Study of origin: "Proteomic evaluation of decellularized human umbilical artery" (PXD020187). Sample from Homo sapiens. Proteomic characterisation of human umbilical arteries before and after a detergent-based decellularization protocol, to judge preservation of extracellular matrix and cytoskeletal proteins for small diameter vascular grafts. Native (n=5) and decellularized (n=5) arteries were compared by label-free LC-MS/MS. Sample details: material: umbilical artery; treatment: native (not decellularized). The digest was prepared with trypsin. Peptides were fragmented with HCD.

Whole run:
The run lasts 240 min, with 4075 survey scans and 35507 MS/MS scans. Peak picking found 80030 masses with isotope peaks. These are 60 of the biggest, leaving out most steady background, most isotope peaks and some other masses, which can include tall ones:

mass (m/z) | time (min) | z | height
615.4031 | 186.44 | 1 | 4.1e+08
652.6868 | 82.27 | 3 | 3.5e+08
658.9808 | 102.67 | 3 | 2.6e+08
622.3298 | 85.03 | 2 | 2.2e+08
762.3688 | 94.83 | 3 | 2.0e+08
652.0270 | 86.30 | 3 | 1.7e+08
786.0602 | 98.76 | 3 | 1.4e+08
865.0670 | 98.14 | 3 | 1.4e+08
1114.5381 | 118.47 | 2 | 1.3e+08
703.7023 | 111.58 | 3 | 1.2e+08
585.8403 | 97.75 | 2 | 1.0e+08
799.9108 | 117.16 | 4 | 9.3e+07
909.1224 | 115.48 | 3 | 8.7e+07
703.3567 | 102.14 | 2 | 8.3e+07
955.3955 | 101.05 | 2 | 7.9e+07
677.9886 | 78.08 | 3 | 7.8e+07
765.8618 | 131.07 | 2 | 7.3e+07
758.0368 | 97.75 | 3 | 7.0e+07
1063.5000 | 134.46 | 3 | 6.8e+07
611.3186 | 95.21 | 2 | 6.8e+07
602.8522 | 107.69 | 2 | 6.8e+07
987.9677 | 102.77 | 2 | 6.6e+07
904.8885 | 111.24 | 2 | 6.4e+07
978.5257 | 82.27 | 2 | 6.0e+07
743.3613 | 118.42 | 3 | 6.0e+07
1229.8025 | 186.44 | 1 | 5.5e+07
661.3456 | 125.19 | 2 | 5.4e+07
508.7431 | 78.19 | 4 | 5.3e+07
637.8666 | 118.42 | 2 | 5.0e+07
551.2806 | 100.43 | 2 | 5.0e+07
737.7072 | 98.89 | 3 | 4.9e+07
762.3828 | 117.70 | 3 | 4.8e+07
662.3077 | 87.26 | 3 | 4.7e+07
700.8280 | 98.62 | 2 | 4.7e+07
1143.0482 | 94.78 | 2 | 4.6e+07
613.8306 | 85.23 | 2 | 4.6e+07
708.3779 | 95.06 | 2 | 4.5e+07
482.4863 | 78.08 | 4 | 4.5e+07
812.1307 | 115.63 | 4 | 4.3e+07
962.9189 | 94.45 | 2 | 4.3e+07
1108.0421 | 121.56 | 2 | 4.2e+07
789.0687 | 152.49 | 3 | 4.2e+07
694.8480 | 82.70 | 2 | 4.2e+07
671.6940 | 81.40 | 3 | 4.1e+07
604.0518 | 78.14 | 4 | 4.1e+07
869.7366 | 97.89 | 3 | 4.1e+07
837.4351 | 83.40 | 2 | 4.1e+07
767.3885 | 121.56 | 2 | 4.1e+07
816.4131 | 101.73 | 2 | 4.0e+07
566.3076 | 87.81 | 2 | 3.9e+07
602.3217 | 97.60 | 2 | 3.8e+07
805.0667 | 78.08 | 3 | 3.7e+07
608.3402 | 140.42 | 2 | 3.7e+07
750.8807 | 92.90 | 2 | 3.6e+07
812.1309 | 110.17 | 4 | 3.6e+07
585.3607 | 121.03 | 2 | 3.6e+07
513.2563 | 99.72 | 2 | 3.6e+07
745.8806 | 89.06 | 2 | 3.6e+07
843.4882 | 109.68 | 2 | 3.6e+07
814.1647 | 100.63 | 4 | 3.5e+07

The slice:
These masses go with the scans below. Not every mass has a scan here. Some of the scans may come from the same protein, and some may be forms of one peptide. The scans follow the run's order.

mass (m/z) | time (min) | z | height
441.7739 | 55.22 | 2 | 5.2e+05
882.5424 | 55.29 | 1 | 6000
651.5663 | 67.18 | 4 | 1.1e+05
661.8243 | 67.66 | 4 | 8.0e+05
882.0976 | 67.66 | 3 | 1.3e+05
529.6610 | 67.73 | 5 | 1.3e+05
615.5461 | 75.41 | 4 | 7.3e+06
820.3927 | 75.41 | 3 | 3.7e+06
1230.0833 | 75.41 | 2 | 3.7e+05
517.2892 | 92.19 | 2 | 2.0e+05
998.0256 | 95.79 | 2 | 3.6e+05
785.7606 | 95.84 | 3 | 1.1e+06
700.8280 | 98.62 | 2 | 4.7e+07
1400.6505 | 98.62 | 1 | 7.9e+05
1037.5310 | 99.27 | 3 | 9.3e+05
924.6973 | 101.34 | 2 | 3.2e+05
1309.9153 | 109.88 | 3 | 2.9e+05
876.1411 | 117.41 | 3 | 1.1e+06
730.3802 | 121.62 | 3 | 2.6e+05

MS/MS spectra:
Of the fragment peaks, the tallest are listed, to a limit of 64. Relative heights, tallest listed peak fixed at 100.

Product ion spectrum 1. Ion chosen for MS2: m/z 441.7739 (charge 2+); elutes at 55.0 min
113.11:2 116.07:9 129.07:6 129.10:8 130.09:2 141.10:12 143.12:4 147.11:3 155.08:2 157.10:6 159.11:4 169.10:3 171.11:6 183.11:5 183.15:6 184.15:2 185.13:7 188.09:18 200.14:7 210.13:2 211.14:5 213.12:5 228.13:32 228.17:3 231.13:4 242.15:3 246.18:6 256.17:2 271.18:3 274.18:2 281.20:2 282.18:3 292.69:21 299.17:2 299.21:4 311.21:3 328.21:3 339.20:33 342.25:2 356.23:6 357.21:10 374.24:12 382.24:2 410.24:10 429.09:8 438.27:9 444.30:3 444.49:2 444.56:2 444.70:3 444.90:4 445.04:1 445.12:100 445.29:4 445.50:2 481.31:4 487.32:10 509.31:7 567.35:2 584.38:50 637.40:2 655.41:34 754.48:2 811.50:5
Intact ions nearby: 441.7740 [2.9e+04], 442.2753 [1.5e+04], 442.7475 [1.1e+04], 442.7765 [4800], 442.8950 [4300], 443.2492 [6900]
Suggested sequence: AGVAPLQVK 99%
Assigned peaks:
113.11 2 unassigned
116.07 9 unassigned
129.07 6 b2
129.10 8 y1-18
130.09 2 y1-17
141.10 12 unassigned
143.12 4 unassigned
147.11 3 y1
155.08 2 unassigned
157.10 6 unassigned
159.11 4 unassigned
169.10 3 unassigned
171.11 6 unassigned
183.11 5 unassigned
183.15 6 unassigned
184.15 2 unassigned
185.13 7 unassigned
188.09 18 unassigned
200.14 7 a3
210.13 2 b3-18
211.14 5 unassigned
213.12 5 unassigned
228.13 32 b3
228.17 3 y2-18
231.13 4 unassigned
242.15 3 unassigned
246.18 6 y2
256.17 2 unassigned
271.18 3 a4
274.18 2 unassigned
281.20 2 unassigned
282.18 3 int. APL
292.69 21 y5(2+)
299.17 2 b4
299.21 4 unassigned
311.21 3 unassigned
328.21 3 y6(2+)
339.20 33 int. PLQ
342.25 2 unassigned
356.23 6 y3-18
357.21 10 y3-17
374.24 12 y3
382.24 2 unassigned
410.24 10 int. APLQ
429.09 8 unassigned
438.27 9 int. PLQV
444.30 3 unassigned
444.49 2 unassigned
444.56 2 unassigned
444.70 3 unassigned
444.90 4 unassigned
445.04 1 unassigned
445.12 100 unassigned
445.29 4 unassigned
445.50 2 unassigned
481.31 4 a6
487.32 10 y4
509.31 7 b6
567.35 2 y5-17
584.38 50 y5
637.40 2 unassigned
655.41 34 y6
754.48 2 y7
811.50 5 y8

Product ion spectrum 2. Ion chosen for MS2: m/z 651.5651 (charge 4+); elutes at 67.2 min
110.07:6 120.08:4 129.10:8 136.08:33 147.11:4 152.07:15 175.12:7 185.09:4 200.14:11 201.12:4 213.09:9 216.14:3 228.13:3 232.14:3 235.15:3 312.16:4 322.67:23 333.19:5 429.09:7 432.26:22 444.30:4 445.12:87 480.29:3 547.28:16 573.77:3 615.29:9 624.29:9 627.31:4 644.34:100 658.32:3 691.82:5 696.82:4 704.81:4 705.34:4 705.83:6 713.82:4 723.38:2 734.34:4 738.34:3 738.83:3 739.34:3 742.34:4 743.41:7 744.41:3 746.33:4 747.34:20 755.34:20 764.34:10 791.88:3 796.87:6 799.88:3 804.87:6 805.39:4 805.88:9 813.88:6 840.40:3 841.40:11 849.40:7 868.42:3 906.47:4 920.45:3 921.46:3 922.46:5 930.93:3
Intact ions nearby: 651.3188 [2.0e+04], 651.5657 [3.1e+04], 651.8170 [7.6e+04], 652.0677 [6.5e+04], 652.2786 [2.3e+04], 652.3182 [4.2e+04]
Suggested sequence: no reliable match

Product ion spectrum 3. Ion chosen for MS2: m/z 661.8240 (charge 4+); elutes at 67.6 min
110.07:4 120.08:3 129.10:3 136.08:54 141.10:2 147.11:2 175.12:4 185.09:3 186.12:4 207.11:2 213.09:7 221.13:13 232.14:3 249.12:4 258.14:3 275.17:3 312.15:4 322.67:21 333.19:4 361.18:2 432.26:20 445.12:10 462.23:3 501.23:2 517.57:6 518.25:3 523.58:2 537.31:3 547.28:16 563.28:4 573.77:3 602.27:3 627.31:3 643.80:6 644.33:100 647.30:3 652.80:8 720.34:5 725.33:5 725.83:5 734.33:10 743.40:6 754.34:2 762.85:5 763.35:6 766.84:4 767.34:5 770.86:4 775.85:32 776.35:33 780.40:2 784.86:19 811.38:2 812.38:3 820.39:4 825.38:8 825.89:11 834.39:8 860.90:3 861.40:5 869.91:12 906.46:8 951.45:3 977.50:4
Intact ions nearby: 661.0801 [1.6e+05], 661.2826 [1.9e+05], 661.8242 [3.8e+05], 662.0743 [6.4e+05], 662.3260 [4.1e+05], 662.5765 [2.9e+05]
Suggested sequence: K(+57.02)THIQDNHDGTYTVAYVPDVTGR 45%; alternatively (+57.02)-KTHIQDNHDGTYTVAYVPDVTGR 30%; alternatively KTH(+57.02)IQDNHDGTYTVAYVPDVTGR 10%
Too few site-determining ions to place the modification firmly.
Assigned peaks, assuming the first:
110.07 4 immonium H
120.08 3 unassigned
129.10 3 unassigned
136.08 54 immonium Y
141.10 2 unassigned
147.11 2 unassigned
175.12 4 y1
185.09 3 int. PD-28
186.12 4 unassigned
207.11 2 unassigned
213.09 7 int. PD
221.13 13 unassigned
232.14 3 y2
249.12 4 unassigned
258.14 3 int. VTG
275.17 3 unassigned
312.15 4 int. VPD
322.67 21 y6(2+)
333.19 4 y3
361.18 2 unassigned
432.26 20 y4
445.12 10 unassigned
462.23 3 unassigned
501.23 2 unassigned
517.57 6 unassigned
518.25 3 unassigned
523.58 2 b13(3+)
537.31 3 b4
547.28 16 y5
563.28 4 unassigned
573.77 3 b9(2+)
602.27 3 b10(2+)
627.31 3 y6-17
643.80 6 b11-18(2+)
644.33 100 y6
647.30 3 unassigned
652.80 8 b11(2+)
720.34 5 unassigned
725.33 5 b12-18(2+)
725.83 5 b12-17(2+)
734.33 10 b12(2+)
743.40 6 y7
754.34 2 unassigned
762.85 5 unassigned
763.35 6 unassigned
766.84 4 unassigned
767.34 5 unassigned
770.86 4 unassigned
775.85 32 b13-18(2+)
776.35 33 b13-18(2+) 13C
780.40 2 b6
784.86 19 b13(2+)
811.38 2 unassigned
812.38 3 unassigned
820.39 4 y22(3+)
825.38 8 b14-18(2+)
825.89 11 b14-18(2+) 13C
834.39 8 b14(2+)
860.90 3 b15-18(2+)
861.40 5 b15-17(2+)
869.91 12 b15(2+)
906.46 8 y8
951.45 3 b16(2+)
977.50 4 y9

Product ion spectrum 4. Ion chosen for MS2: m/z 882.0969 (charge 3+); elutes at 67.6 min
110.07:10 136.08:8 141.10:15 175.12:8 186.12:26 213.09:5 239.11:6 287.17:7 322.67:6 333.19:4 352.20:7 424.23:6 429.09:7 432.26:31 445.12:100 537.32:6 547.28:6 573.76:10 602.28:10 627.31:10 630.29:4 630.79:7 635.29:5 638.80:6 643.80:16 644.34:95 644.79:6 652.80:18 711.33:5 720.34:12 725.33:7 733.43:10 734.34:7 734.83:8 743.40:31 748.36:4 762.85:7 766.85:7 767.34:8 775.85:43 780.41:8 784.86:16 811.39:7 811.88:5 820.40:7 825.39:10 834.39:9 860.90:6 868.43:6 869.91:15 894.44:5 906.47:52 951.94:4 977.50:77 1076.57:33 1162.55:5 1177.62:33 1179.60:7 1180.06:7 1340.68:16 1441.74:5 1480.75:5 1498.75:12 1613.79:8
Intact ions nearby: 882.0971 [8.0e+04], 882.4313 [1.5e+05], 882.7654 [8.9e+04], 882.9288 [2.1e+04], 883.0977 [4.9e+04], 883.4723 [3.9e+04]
Suggested sequence: (+57.02)-KTHIQDNHDGTYTVAYVPDVTGR 65%; alternatively K(+57.02)THIQDNHDGTYTVAYVPDVTGR 25%
Too few site-determining ions to place the modification firmly.
Assigned peaks, assuming the first:
110.07 10 immonium H
136.08 8 immonium Y
141.10 15 unassigned
175.12 8 y1
186.12 26 b1
213.09 5 int. PD
239.11 6 int. TH
287.17 7 b2
322.67 6 y6(2+)
333.19 4 y3
352.20 7 int. THI
424.23 6 b3
429.09 7 unassigned
432.26 31 y4
445.12 100 unassigned
537.32 6 b4
547.28 6 y5
573.76 10 b9(2+)
602.28 10 b10(2+)
627.31 10 y6-17
630.29 4 unassigned
630.79 7 unassigned
635.29 5 unassigned
638.80 6 unassigned
643.80 16 b11-18(2+)
644.34 95 y6
644.79 6 unassigned
652.80 18 b11(2+)
711.33 5 unassigned
720.34 12 unassigned
725.33 7 b12-18(2+)
733.43 10 unassigned
734.34 7 b12(2+)
734.83 8 b12(2+) 13C
743.40 31 y7
748.36 4 unassigned
762.85 7 unassigned
766.85 7 unassigned
767.34 8 unassigned
775.85 43 b13-18(2+)
780.41 8 unassigned
784.86 16 b13(2+)
811.39 7 unassigned
811.88 5 unassigned
820.40 7 y22(3+)
825.39 10 b14-18(2+)
834.39 9 b14(2+)
860.90 6 b15-18(2+)
868.43 6 unassigned
869.91 15 b15(2+)
894.44 5 b7
906.47 52 y8
951.94 4 unassigned
977.50 77 y9
1076.57 33 y10
1162.55 5 unassigned
1177.62 33 y11
1179.60 7 unassigned
1180.06 7 unassigned
1340.68 16 y12
1441.74 5 y13
1480.75 5 y14-18
1498.75 12 y14
1613.79 8 y15

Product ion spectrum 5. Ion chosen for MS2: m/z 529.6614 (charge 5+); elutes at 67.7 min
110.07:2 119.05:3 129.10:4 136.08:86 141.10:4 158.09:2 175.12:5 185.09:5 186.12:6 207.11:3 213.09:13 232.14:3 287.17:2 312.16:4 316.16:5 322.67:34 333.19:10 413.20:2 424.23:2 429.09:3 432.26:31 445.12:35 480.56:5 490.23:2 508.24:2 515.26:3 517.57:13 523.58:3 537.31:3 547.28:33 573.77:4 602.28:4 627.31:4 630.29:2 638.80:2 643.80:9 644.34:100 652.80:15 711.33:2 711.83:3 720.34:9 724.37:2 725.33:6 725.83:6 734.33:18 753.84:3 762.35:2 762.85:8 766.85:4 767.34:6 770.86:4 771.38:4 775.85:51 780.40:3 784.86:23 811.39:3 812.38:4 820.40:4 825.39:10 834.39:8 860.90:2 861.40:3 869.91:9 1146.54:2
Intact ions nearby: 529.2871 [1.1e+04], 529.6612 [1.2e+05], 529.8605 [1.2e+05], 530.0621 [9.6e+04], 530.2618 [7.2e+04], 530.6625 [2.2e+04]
Suggested sequence: (+57.02)-KTHIQDNHDGTYTVAYVPDVTGR 50%; alternatively K(+57.02)THIQDNHDGTYTVAYVPDVTGR 35%
Too few site-determining ions to place the modification firmly.
Assigned peaks, assuming the first:
110.07 2 immonium H
119.05 3 unassigned
129.10 4 unassigned
136.08 86 immonium Y
141.10 4 unassigned
158.09 2 y1-17
175.12 5 y1
185.09 5 int. PD-28
186.12 6 b1
207.11 3 unassigned
213.09 13 int. PD
232.14 3 y2
287.17 2 b2
312.16 4 int. VPD
316.16 5 y3-17
322.67 34 y6(2+)
333.19 10 y3
413.20 2 int. PDVT
424.23 2 b3
429.09 3 unassigned
432.26 31 y4
445.12 35 unassigned
480.56 5 unassigned
490.23 2 unassigned
508.24 2 unassigned
515.26 3 unassigned
517.57 13 unassigned
523.58 3 b13(3+)
537.31 3 b4
547.28 33 y5
573.77 4 b9(2+)
602.28 4 b10(2+)
627.31 4 y6-17
630.29 2 unassigned
638.80 2 unassigned
643.80 9 b11-18(2+)
644.34 100 y6
652.80 15 b11(2+)
711.33 2 unassigned
711.83 3 unassigned
720.34 9 unassigned
724.37 2 unassigned
725.33 6 b12-18(2+)
725.83 6 b12-17(2+)
734.33 18 b12(2+)
753.84 3 unassigned
762.35 2 unassigned
762.85 8 unassigned
766.85 4 unassigned
767.34 6 unassigned
770.86 4 unassigned
771.38 4 b20(3+)
775.85 51 b13-18(2+)
780.40 3 b6
784.86 23 b13(2+)
811.39 3 unassigned
812.38 4 unassigned
820.40 4 y22(3+)
825.39 10 b14-18(2+)
834.39 8 b14(2+)
860.90 2 b15-18(2+)
861.40 3 b15-17(2+)
869.91 9 b15(2+)
1146.54 2 b9

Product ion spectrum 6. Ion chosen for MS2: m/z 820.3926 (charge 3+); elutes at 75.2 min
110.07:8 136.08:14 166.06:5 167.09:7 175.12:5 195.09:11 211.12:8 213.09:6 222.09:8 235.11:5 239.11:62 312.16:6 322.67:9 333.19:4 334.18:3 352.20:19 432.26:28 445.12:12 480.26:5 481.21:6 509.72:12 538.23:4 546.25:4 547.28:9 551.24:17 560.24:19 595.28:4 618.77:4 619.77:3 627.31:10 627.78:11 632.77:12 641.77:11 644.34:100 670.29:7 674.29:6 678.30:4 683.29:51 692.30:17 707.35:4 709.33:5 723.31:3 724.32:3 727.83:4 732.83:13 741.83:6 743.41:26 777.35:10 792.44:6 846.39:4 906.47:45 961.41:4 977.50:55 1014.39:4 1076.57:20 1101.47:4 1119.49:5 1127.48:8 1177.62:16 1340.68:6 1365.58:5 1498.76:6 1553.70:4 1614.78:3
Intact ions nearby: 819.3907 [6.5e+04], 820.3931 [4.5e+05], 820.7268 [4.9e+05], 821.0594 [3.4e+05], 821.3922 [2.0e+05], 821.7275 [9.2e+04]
Suggested sequence: THIQDNHDGTYTVAYVPDVTGR 99%
Assigned peaks:
110.07 8 immonium H
136.08 14 immonium Y
166.06 5 unassigned
167.09 7 unassigned
175.12 5 y1
195.09 11 unassigned
211.12 8 a2
213.09 6 int. PD
222.09 8 unassigned
235.11 5 int. AY
239.11 62 b2
312.16 6 int. VPD
322.67 9 y6(2+)
333.19 4 y3
334.18 3 int. VAY
352.20 19 b3
432.26 28 y4
445.12 12 unassigned
480.26 5 b4
481.21 6 b8(2+)
509.72 12 b9(2+)
538.23 4 unassigned
546.25 4 unassigned
547.28 9 y5
551.24 17 b10-18(2+)
560.24 19 b10(2+)
595.28 4 b5
618.77 4 unassigned
619.77 3 unassigned
627.31 10 y6-17
627.78 11 unassigned
632.77 12 b11-18(2+)
641.77 11 b11(2+)
644.34 100 y6
670.29 7 unassigned
674.29 6 unassigned
678.30 4 unassigned
683.29 51 b12-18(2+)
692.30 17 b12(2+)
707.35 4 unassigned
709.33 5 b6
723.31 3 unassigned
724.32 3 unassigned
727.83 4 unassigned
732.83 13 b13-18(2+)
741.83 6 b13(2+)
743.41 26 y7
777.35 10 b14(2+)
792.44 6 unassigned
846.39 4 b7
906.47 45 y8
961.41 4 b8
977.50 55 y9
1014.39 4 unassigned
1076.57 20 y10
1101.47 4 b10-18
1119.49 5 b10
1127.48 8 unassigned
1177.62 16 y11
1340.68 6 y12
1365.58 5 b12-18
1498.76 6 y14
1553.70 4 b14
1614.78 3 unassigned

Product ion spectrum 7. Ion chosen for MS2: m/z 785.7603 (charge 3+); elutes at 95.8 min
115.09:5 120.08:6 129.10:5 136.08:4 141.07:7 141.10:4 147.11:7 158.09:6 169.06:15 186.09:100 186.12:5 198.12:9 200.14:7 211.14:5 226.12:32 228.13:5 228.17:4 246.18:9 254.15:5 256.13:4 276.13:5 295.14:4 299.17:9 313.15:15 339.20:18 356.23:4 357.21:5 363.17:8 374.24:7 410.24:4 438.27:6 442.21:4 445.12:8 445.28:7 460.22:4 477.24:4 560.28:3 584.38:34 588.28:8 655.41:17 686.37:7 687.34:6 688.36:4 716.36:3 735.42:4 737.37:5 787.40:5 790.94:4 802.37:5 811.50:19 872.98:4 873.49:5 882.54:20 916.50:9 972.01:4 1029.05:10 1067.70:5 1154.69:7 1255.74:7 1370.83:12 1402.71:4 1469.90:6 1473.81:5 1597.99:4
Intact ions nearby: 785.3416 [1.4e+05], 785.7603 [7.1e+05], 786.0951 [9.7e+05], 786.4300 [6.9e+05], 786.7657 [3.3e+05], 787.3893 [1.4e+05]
Relative to scan 1, this peptide measures about 1472.73 Da heavier. Recurring here: scan 1's y1, y2, y3, y5, y6 and y8. Shifted by that mass, divided by the ion's charge: that scan's y5(2+) to 1029.05 (y19(2+) here).
Suggested sequence: ANLPQSFQVDTSK(+57.02)AGVAPLQVK 75%
Assigned peaks:
115.09 5 unassigned
120.08 6 immonium F
129.10 5 y1-18
136.08 4 unassigned
141.07 7 unassigned
141.10 4 unassigned
147.11 7 y1
158.09 6 a2
169.06 15 b2-17
186.09 100 b2
186.12 5 unassigned
198.12 9 int. PQ-28
200.14 7 int. NL-28
211.14 5 int. LP
226.12 32 int. PQ
228.13 5 int. NL
228.17 4 y2-18
246.18 9 y2
254.15 5 unassigned
256.13 4 unassigned
276.13 5 int. FQ
295.14 4 int. PQS-18
299.17 9 b3
313.15 15 int. PQS
339.20 18 int. LPQ
356.23 4 y3-18
357.21 5 y3-17
363.17 8 int. QSF
374.24 7 y3
410.24 4 unassigned
438.27 6 int. PLQV
442.21 4 unassigned
445.12 8 unassigned
445.28 7 unassigned
460.22 4 int. PQSF
477.24 4 unassigned
560.28 3 unassigned
584.38 34 y5
588.28 8 int. PQSFQ
655.41 17 y6
686.37 7 y19(3+)
687.34 6 int. PQSFQV
688.36 4 unassigned
716.36 3 unassigned
735.42 4 y14(2+)
737.37 5 b13(2+)
787.40 5 unassigned
790.94 4 y15-17(2+)
802.37 5 unassigned
811.50 19 y8
872.98 4 y16(2+)
873.49 5 y16(2+) 13C
882.54 20 y9
916.50 9 y17(2+)
972.01 4 y18-17(2+)
1029.05 10 y19(2+)
1067.70 5 unassigned
1154.69 7 y11
1255.74 7 y12
1370.83 12 unassigned
1402.71 4 unassigned
1469.90 6 unassigned
1473.81 5 unassigned
1597.99 4 unassigned

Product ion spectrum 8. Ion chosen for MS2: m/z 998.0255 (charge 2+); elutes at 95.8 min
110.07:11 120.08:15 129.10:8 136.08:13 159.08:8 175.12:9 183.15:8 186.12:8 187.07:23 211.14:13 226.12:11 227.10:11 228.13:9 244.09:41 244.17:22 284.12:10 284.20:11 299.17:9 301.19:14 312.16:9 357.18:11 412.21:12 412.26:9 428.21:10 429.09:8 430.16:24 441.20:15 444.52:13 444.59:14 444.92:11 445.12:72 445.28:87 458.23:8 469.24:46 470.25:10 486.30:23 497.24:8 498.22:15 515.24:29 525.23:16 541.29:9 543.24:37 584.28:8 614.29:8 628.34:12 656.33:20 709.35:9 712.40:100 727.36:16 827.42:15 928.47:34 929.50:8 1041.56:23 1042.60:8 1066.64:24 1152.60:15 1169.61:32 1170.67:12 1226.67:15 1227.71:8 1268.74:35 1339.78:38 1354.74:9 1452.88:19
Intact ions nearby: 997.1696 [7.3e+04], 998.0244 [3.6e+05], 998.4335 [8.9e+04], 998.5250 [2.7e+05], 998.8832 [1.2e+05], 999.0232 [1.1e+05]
Suggested sequence: DAGEGLLAVQITDPEGK(+57.02)PK 65%
Assigned peaks:
110.07 11 unassigned
120.08 15 unassigned
129.10 8 y1-18
136.08 13 unassigned
159.08 8 a2
175.12 9 unassigned
183.15 8 unassigned
186.12 8 unassigned
187.07 23 b2
211.14 13 unassigned
226.12 11 unassigned
227.10 11 unassigned
228.13 9 unassigned
244.09 41 b3
244.17 22 y2
284.12 10 int. PEG
284.20 11 int. GLL
299.17 9 int. AVQ
301.19 14 unassigned
312.16 9 unassigned
357.18 11 int. GEGL
412.21 12 unassigned
412.26 9 unassigned
428.21 10 unassigned
429.09 8 unassigned
430.16 24 b5
441.20 15 unassigned
444.52 13 unassigned
444.59 14 unassigned
444.92 11 unassigned
445.12 72 unassigned
445.28 87 unassigned
458.23 8 unassigned
469.24 46 int. PEGK(+57.02)
470.25 10 unassigned
486.30 23 y4
497.24 8 unassigned
498.22 15 unassigned
515.24 29 a6
525.23 16 b6-18
541.29 9 unassigned
543.24 37 b6
584.28 8 unassigned
614.29 8 unassigned
628.34 12 unassigned
656.33 20 b7
709.35 9 b8-18
712.40 100 y6
727.36 16 b8
827.42 15 y7
928.47 34 y8
929.50 8 unassigned
1041.56 23 y9
1042.60 8 unassigned
1066.64 24 unassigned
1152.60 15 unassigned
1169.61 32 y10
1170.67 12 unassigned
1226.67 15 unassigned
1227.71 8 unassigned
1268.74 35 unassigned
1339.78 38 unassigned
1354.74 9 unassigned
1452.88 19 unassigned

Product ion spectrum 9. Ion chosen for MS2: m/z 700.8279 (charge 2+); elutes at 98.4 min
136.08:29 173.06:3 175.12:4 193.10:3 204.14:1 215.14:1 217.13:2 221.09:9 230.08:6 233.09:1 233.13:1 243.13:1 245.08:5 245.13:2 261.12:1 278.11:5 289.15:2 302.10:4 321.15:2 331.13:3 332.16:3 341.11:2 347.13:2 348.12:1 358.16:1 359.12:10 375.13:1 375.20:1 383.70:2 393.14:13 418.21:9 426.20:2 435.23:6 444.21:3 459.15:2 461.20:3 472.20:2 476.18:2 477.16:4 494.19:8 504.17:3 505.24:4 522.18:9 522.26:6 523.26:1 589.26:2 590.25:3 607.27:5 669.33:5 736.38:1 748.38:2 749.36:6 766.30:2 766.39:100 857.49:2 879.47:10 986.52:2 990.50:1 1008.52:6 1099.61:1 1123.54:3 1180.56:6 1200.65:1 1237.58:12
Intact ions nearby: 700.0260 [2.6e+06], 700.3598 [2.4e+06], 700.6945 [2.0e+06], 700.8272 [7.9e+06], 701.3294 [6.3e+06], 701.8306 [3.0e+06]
Suggested sequence: YGGDEIPFSPYR 99%
Assigned peaks:
136.08 29 immonium Y
173.06 3 int. GD
175.12 4 y1
193.10 3 a2
204.14 1 unassigned
215.14 1 int. EI-28
217.13 2 int. PF-28
221.09 9 b2
230.08 6 int. GGD
233.09 1 unassigned
233.13 1 int. PY-28
243.13 1 int. EI
245.08 5 int. DE
245.13 2 int. PF
261.12 1 int. PY
278.11 5 b3
289.15 2 unassigned
302.10 4 int. GDE
321.15 2 y2-17
331.13 3 unassigned
332.16 3 int. PFS
341.11 2 unassigned
347.13 2 unassigned
348.12 1 unassigned
358.16 1 int. DEI
359.12 10 int. GGDE
375.13 1 b4-18
375.20 1 unassigned
383.70 2 y6(2+)
393.14 13 b4
418.21 9 y3-17
426.20 2 unassigned
435.23 6 y3
444.21 3 unassigned
459.15 2 unassigned
461.20 3 unassigned
472.20 2 unassigned
476.18 2 unassigned
477.16 4 unassigned
494.19 8 a5
504.17 3 b5-18
505.24 4 y4-17
522.18 9 b5
522.26 6 y4
523.26 1 unassigned
589.26 2 unassigned
590.25 3 unassigned
607.27 5 unassigned
669.33 5 y5
736.38 1 unassigned
748.38 2 y6-18
749.36 6 y6-17
766.30 2 unassigned
766.39 100 y6
857.49 2 unassigned
879.47 10 y7
986.52 2 unassigned
990.50 1 y8-18
1008.52 6 y8
1099.61 1 unassigned
1123.54 3 y9
1180.56 6 y10
1200.65 1 unassigned
1237.58 12 y11

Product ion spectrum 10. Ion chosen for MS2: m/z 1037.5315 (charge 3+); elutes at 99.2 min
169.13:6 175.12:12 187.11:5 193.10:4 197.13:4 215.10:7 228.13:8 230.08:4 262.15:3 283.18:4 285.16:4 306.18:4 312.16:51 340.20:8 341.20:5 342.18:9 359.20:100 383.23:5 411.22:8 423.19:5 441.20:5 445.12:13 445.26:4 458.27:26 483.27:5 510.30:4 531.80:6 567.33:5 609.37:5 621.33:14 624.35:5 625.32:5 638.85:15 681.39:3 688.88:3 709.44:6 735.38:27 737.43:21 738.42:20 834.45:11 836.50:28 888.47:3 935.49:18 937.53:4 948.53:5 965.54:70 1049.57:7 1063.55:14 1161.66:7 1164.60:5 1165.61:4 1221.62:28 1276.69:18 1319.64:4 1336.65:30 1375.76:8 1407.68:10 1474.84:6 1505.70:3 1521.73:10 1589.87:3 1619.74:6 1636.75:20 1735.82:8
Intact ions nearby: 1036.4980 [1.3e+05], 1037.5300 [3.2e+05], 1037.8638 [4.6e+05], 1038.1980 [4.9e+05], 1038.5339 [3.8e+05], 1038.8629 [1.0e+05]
Suggested sequence: VQGPK(+57.02)GLVEPVDVVDNADGTQTVNYVPSR 55%; alternatively (+57.02)-VQGPKGLVEPVDVVDNADGTQTVNYVPSR 10%
Too few site-determining ions to place the modification firmly.
Assigned peaks, assuming the first:
169.13 6 int. PV-28
175.12 12 y1
187.11 5 int. VD-28
193.10 4 unassigned
197.13 4 int. PV
215.10 7 int. VD
228.13 8 b2
230.08 4 int. DN
262.15 3 y2
283.18 4 int. PK(+57.02)
285.16 4 b3
306.18 4 unassigned
312.16 51 int. PVD
340.20 8 int. GPK(+57.02)
341.20 5 y3-18
342.18 9 y3-17
359.20 100 y3
383.23 5 unassigned
411.22 8 int. PVDV
423.19 5 unassigned
441.20 5 int. EPVD
445.12 13 unassigned
445.26 4 unassigned
458.27 26 y4
483.27 5 b9(2+)
510.30 4 unassigned
531.80 6 b10(2+)
567.33 5 b5
609.37 5 unassigned
621.33 14 y5
624.35 5 b6
625.32 5 unassigned
638.85 15 b12(2+)
681.39 3 int. PK(+57.02)GLVE
688.88 3 unassigned
709.44 6 a7
735.38 27 y6
737.43 21 b7
738.42 20 unassigned
834.45 11 y7
836.50 28 b8
888.47 3 unassigned
935.49 18 y8
937.53 4 unassigned
948.53 5 unassigned
965.54 70 b9
1049.57 7 unassigned
1063.55 14 y9
1161.66 7 b11
1164.60 5 y10
1165.61 4 unassigned
1221.62 28 y11
1276.69 18 b12
1319.64 4 unassigned
1336.65 30 y12
1375.76 8 b13
1407.68 10 y13
1474.84 6 b14
1505.70 3 unassigned
1521.73 10 y14
1589.87 3 unassigned
1619.74 6 y15-17
1636.75 20 y15
1735.82 8 y16

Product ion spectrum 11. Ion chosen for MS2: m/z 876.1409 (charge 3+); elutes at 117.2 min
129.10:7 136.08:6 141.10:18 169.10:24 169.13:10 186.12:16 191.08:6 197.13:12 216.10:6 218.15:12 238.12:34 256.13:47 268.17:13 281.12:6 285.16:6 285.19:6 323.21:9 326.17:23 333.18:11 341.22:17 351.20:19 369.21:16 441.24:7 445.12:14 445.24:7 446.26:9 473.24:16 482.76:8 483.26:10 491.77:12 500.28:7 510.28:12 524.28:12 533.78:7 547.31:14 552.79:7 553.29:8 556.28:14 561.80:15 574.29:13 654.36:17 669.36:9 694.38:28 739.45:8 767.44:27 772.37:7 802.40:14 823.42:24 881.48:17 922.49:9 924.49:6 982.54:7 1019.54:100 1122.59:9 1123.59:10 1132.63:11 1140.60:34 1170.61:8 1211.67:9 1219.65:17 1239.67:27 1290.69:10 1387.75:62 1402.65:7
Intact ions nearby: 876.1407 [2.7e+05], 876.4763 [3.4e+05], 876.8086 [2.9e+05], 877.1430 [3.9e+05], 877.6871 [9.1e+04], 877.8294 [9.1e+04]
Suggested sequence: (+57.02)-VKASGPGLNTTGVPASLPVEFTIDAK 55%; alternatively VK(+57.02)ASGPGLNTTGVPASLPVEFTIDAK 20%
Too few site-determining ions to place the modification firmly.
Assigned peaks, assuming the first:
129.10 7 unassigned
136.08 6 unassigned
141.10 18 unassigned
169.10 24 int. PA
169.13 10 int. VP-28
186.12 16 unassigned
191.08 6 unassigned
197.13 12 int. VP
216.10 6 int. NT
218.15 12 y2
238.12 34 int. PAS-18
256.13 47 int. PAS
268.17 13 b2-17
281.12 6 unassigned
285.16 6 int. GLN
285.19 6 b2
323.21 9 unassigned
326.17 23 int. PVE
333.18 11 y3
341.22 17 unassigned
351.20 19 unassigned
369.21 16 int. PASL
441.24 7 b9(2+)
445.12 14 unassigned
445.24 7 unassigned
446.26 9 y4
473.24 16 int. PVEF
482.76 8 b10-18(2+)
483.26 10 b5-17
491.77 12 b10(2+)
500.28 7 b5
510.28 12 y9(2+)
524.28 12 unassigned
533.78 7 b11-17(2+)
547.31 14 y5
552.79 7 unassigned
553.29 8 unassigned
556.28 14 unassigned
561.80 15 b12-18(2+)
574.29 13 int. PVEFT
654.36 17 b7
669.36 9 unassigned
694.38 28 y6
739.45 8 a8
767.44 27 b8
772.37 7 unassigned
802.40 14 unassigned
823.42 24 y7
881.48 17 b9
922.49 9 y8
924.49 6 unassigned
982.54 7 b10
1019.54 100 y9
1122.59 9 b12-18
1123.59 10 b12-18 13C
1132.63 11 y10
1140.60 34 b12
1170.61 8 unassigned
1211.67 9 a13
1219.65 17 y11
1239.67 27 b13
1290.69 10 y12
1387.75 62 y13
1402.65 7 unassigned

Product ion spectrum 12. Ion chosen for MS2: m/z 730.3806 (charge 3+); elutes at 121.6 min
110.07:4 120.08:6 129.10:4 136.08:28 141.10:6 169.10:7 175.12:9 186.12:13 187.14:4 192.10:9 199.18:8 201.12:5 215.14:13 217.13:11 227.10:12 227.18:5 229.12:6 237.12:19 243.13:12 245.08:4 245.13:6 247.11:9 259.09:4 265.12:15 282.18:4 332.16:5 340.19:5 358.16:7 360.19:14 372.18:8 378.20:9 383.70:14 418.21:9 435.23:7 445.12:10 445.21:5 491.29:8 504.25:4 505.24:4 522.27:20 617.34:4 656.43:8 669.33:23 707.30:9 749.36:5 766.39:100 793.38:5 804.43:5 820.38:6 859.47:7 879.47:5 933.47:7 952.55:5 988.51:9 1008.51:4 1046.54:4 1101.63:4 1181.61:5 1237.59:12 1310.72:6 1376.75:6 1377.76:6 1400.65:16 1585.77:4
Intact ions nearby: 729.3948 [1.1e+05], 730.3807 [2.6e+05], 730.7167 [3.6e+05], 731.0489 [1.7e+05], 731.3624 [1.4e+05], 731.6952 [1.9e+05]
Against scan 9, this peptide measures about 788.48 Da heavier. Recurring here: scan 9's y3, y4, y5, y6, y6(2+), y7, y8 and y11. Shifted by that mass: scan 9's b4 to 1181.61 (b10 here).
Suggested sequence: YTILIK(+57.02)YGGDEIPFSPYR 90%
Assigned peaks:
110.07 4 unassigned
120.08 6 immonium F
129.10 4 unassigned
136.08 28 immonium Y
141.10 6 unassigned
169.10 7 unassigned
175.12 9 y1
186.12 13 unassigned
187.14 4 int. TI-28
192.10 9 unassigned
199.18 8 int. IL-28
201.12 5 unassigned
215.14 13 int. TI
217.13 11 int. PF-28
227.10 12 unassigned
227.18 5 int. IL
229.12 6 unassigned
237.12 19 a2
243.13 12 int. EI
245.08 4 int. DE
245.13 6 int. PF
247.11 9 b2-18
259.09 4 unassigned
265.12 15 b2
282.18 4 unassigned
332.16 5 int. PFS
340.19 5 int. EIP
358.16 7 int. DEI
360.19 14 b3-18
372.18 8 unassigned
378.20 9 b3
383.70 14 y6(2+)
418.21 9 y3-17
435.23 7 y3
445.12 10 unassigned
445.21 5 unassigned
491.29 8 b4
504.25 4 y4-18
505.24 4 y4-17
522.27 20 y4
617.34 4 unassigned
656.43 8 unassigned
669.33 23 y5
707.30 9 unassigned
749.36 5 y6-17
766.39 100 y6
793.38 5 y13(2+)
804.43 5 unassigned
820.38 6 unassigned
859.47 7 unassigned
879.47 5 y7
933.47 7 unassigned
952.55 5 b7
988.51 9 unassigned
1008.51 4 y8
1046.54 4 unassigned
1101.63 4 unassigned
1181.61 5 b10
1237.59 12 y11
1310.72 6 unassigned
1376.75 6 unassigned
1377.76 6 unassigned
1400.65 16 y12
1585.77 4 y13

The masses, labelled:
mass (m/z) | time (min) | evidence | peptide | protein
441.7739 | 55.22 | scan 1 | AGVAPLQVK | FLNA
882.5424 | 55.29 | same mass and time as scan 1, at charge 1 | AGVAPLQVK | FLNA
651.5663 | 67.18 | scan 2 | unassigned | -
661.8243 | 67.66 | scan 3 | K(+57.02)THIQDNHDGTYTVAYVPDVTGR (site uncertain) | FLNA
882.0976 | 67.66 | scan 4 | (+57.02)-KTHIQDNHDGTYTVAYVPDVTGR (site uncertain) | FLNA
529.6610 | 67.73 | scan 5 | (+57.02)-KTHIQDNHDGTYTVAYVPDVTGR (site uncertain) | FLNA
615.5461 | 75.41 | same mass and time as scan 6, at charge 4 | THIQDNHDGTYTVAYVPDVTGR | FLNA
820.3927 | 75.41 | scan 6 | THIQDNHDGTYTVAYVPDVTGR | FLNA
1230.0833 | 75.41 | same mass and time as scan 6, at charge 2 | THIQDNHDGTYTVAYVPDVTGR | FLNA
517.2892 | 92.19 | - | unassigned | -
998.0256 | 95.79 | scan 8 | DAGEGLLAVQITDPEGK(+57.02)PK (uncertain) | FLNA, if the peptide is right
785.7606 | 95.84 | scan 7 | ANLPQSFQVDTSK(+57.02)AGVAPLQVK (uncertain) | FLNA, if the peptide is right
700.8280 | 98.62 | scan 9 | YGGDEIPFSPYR | FLNA
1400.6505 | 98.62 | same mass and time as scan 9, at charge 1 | YGGDEIPFSPYR | FLNA
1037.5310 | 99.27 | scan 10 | VQGPK(+57.02)GLVEPVDVVDNADGTQTVNYVPSR (uncertain) | FLNA, if the peptide is right
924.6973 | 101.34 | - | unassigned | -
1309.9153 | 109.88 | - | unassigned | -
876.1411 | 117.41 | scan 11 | (+57.02)-VKASGPGLNTTGVPASLPVEFTIDAK (uncertain) | FLNA, if the peptide is right
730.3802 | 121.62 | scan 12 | YTILIK(+57.02)YGGDEIPFSPYR | FLNA

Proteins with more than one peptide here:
- Scans 1, 3, 4, 5, 6, 9 and 12: 5 peptides of Filamin-A (FLNA, P21333). These scans cover residues 1478-1486 and 1593-1633 of its 2647 residues. Scans 7, 8, 10 and 11 may belong here too.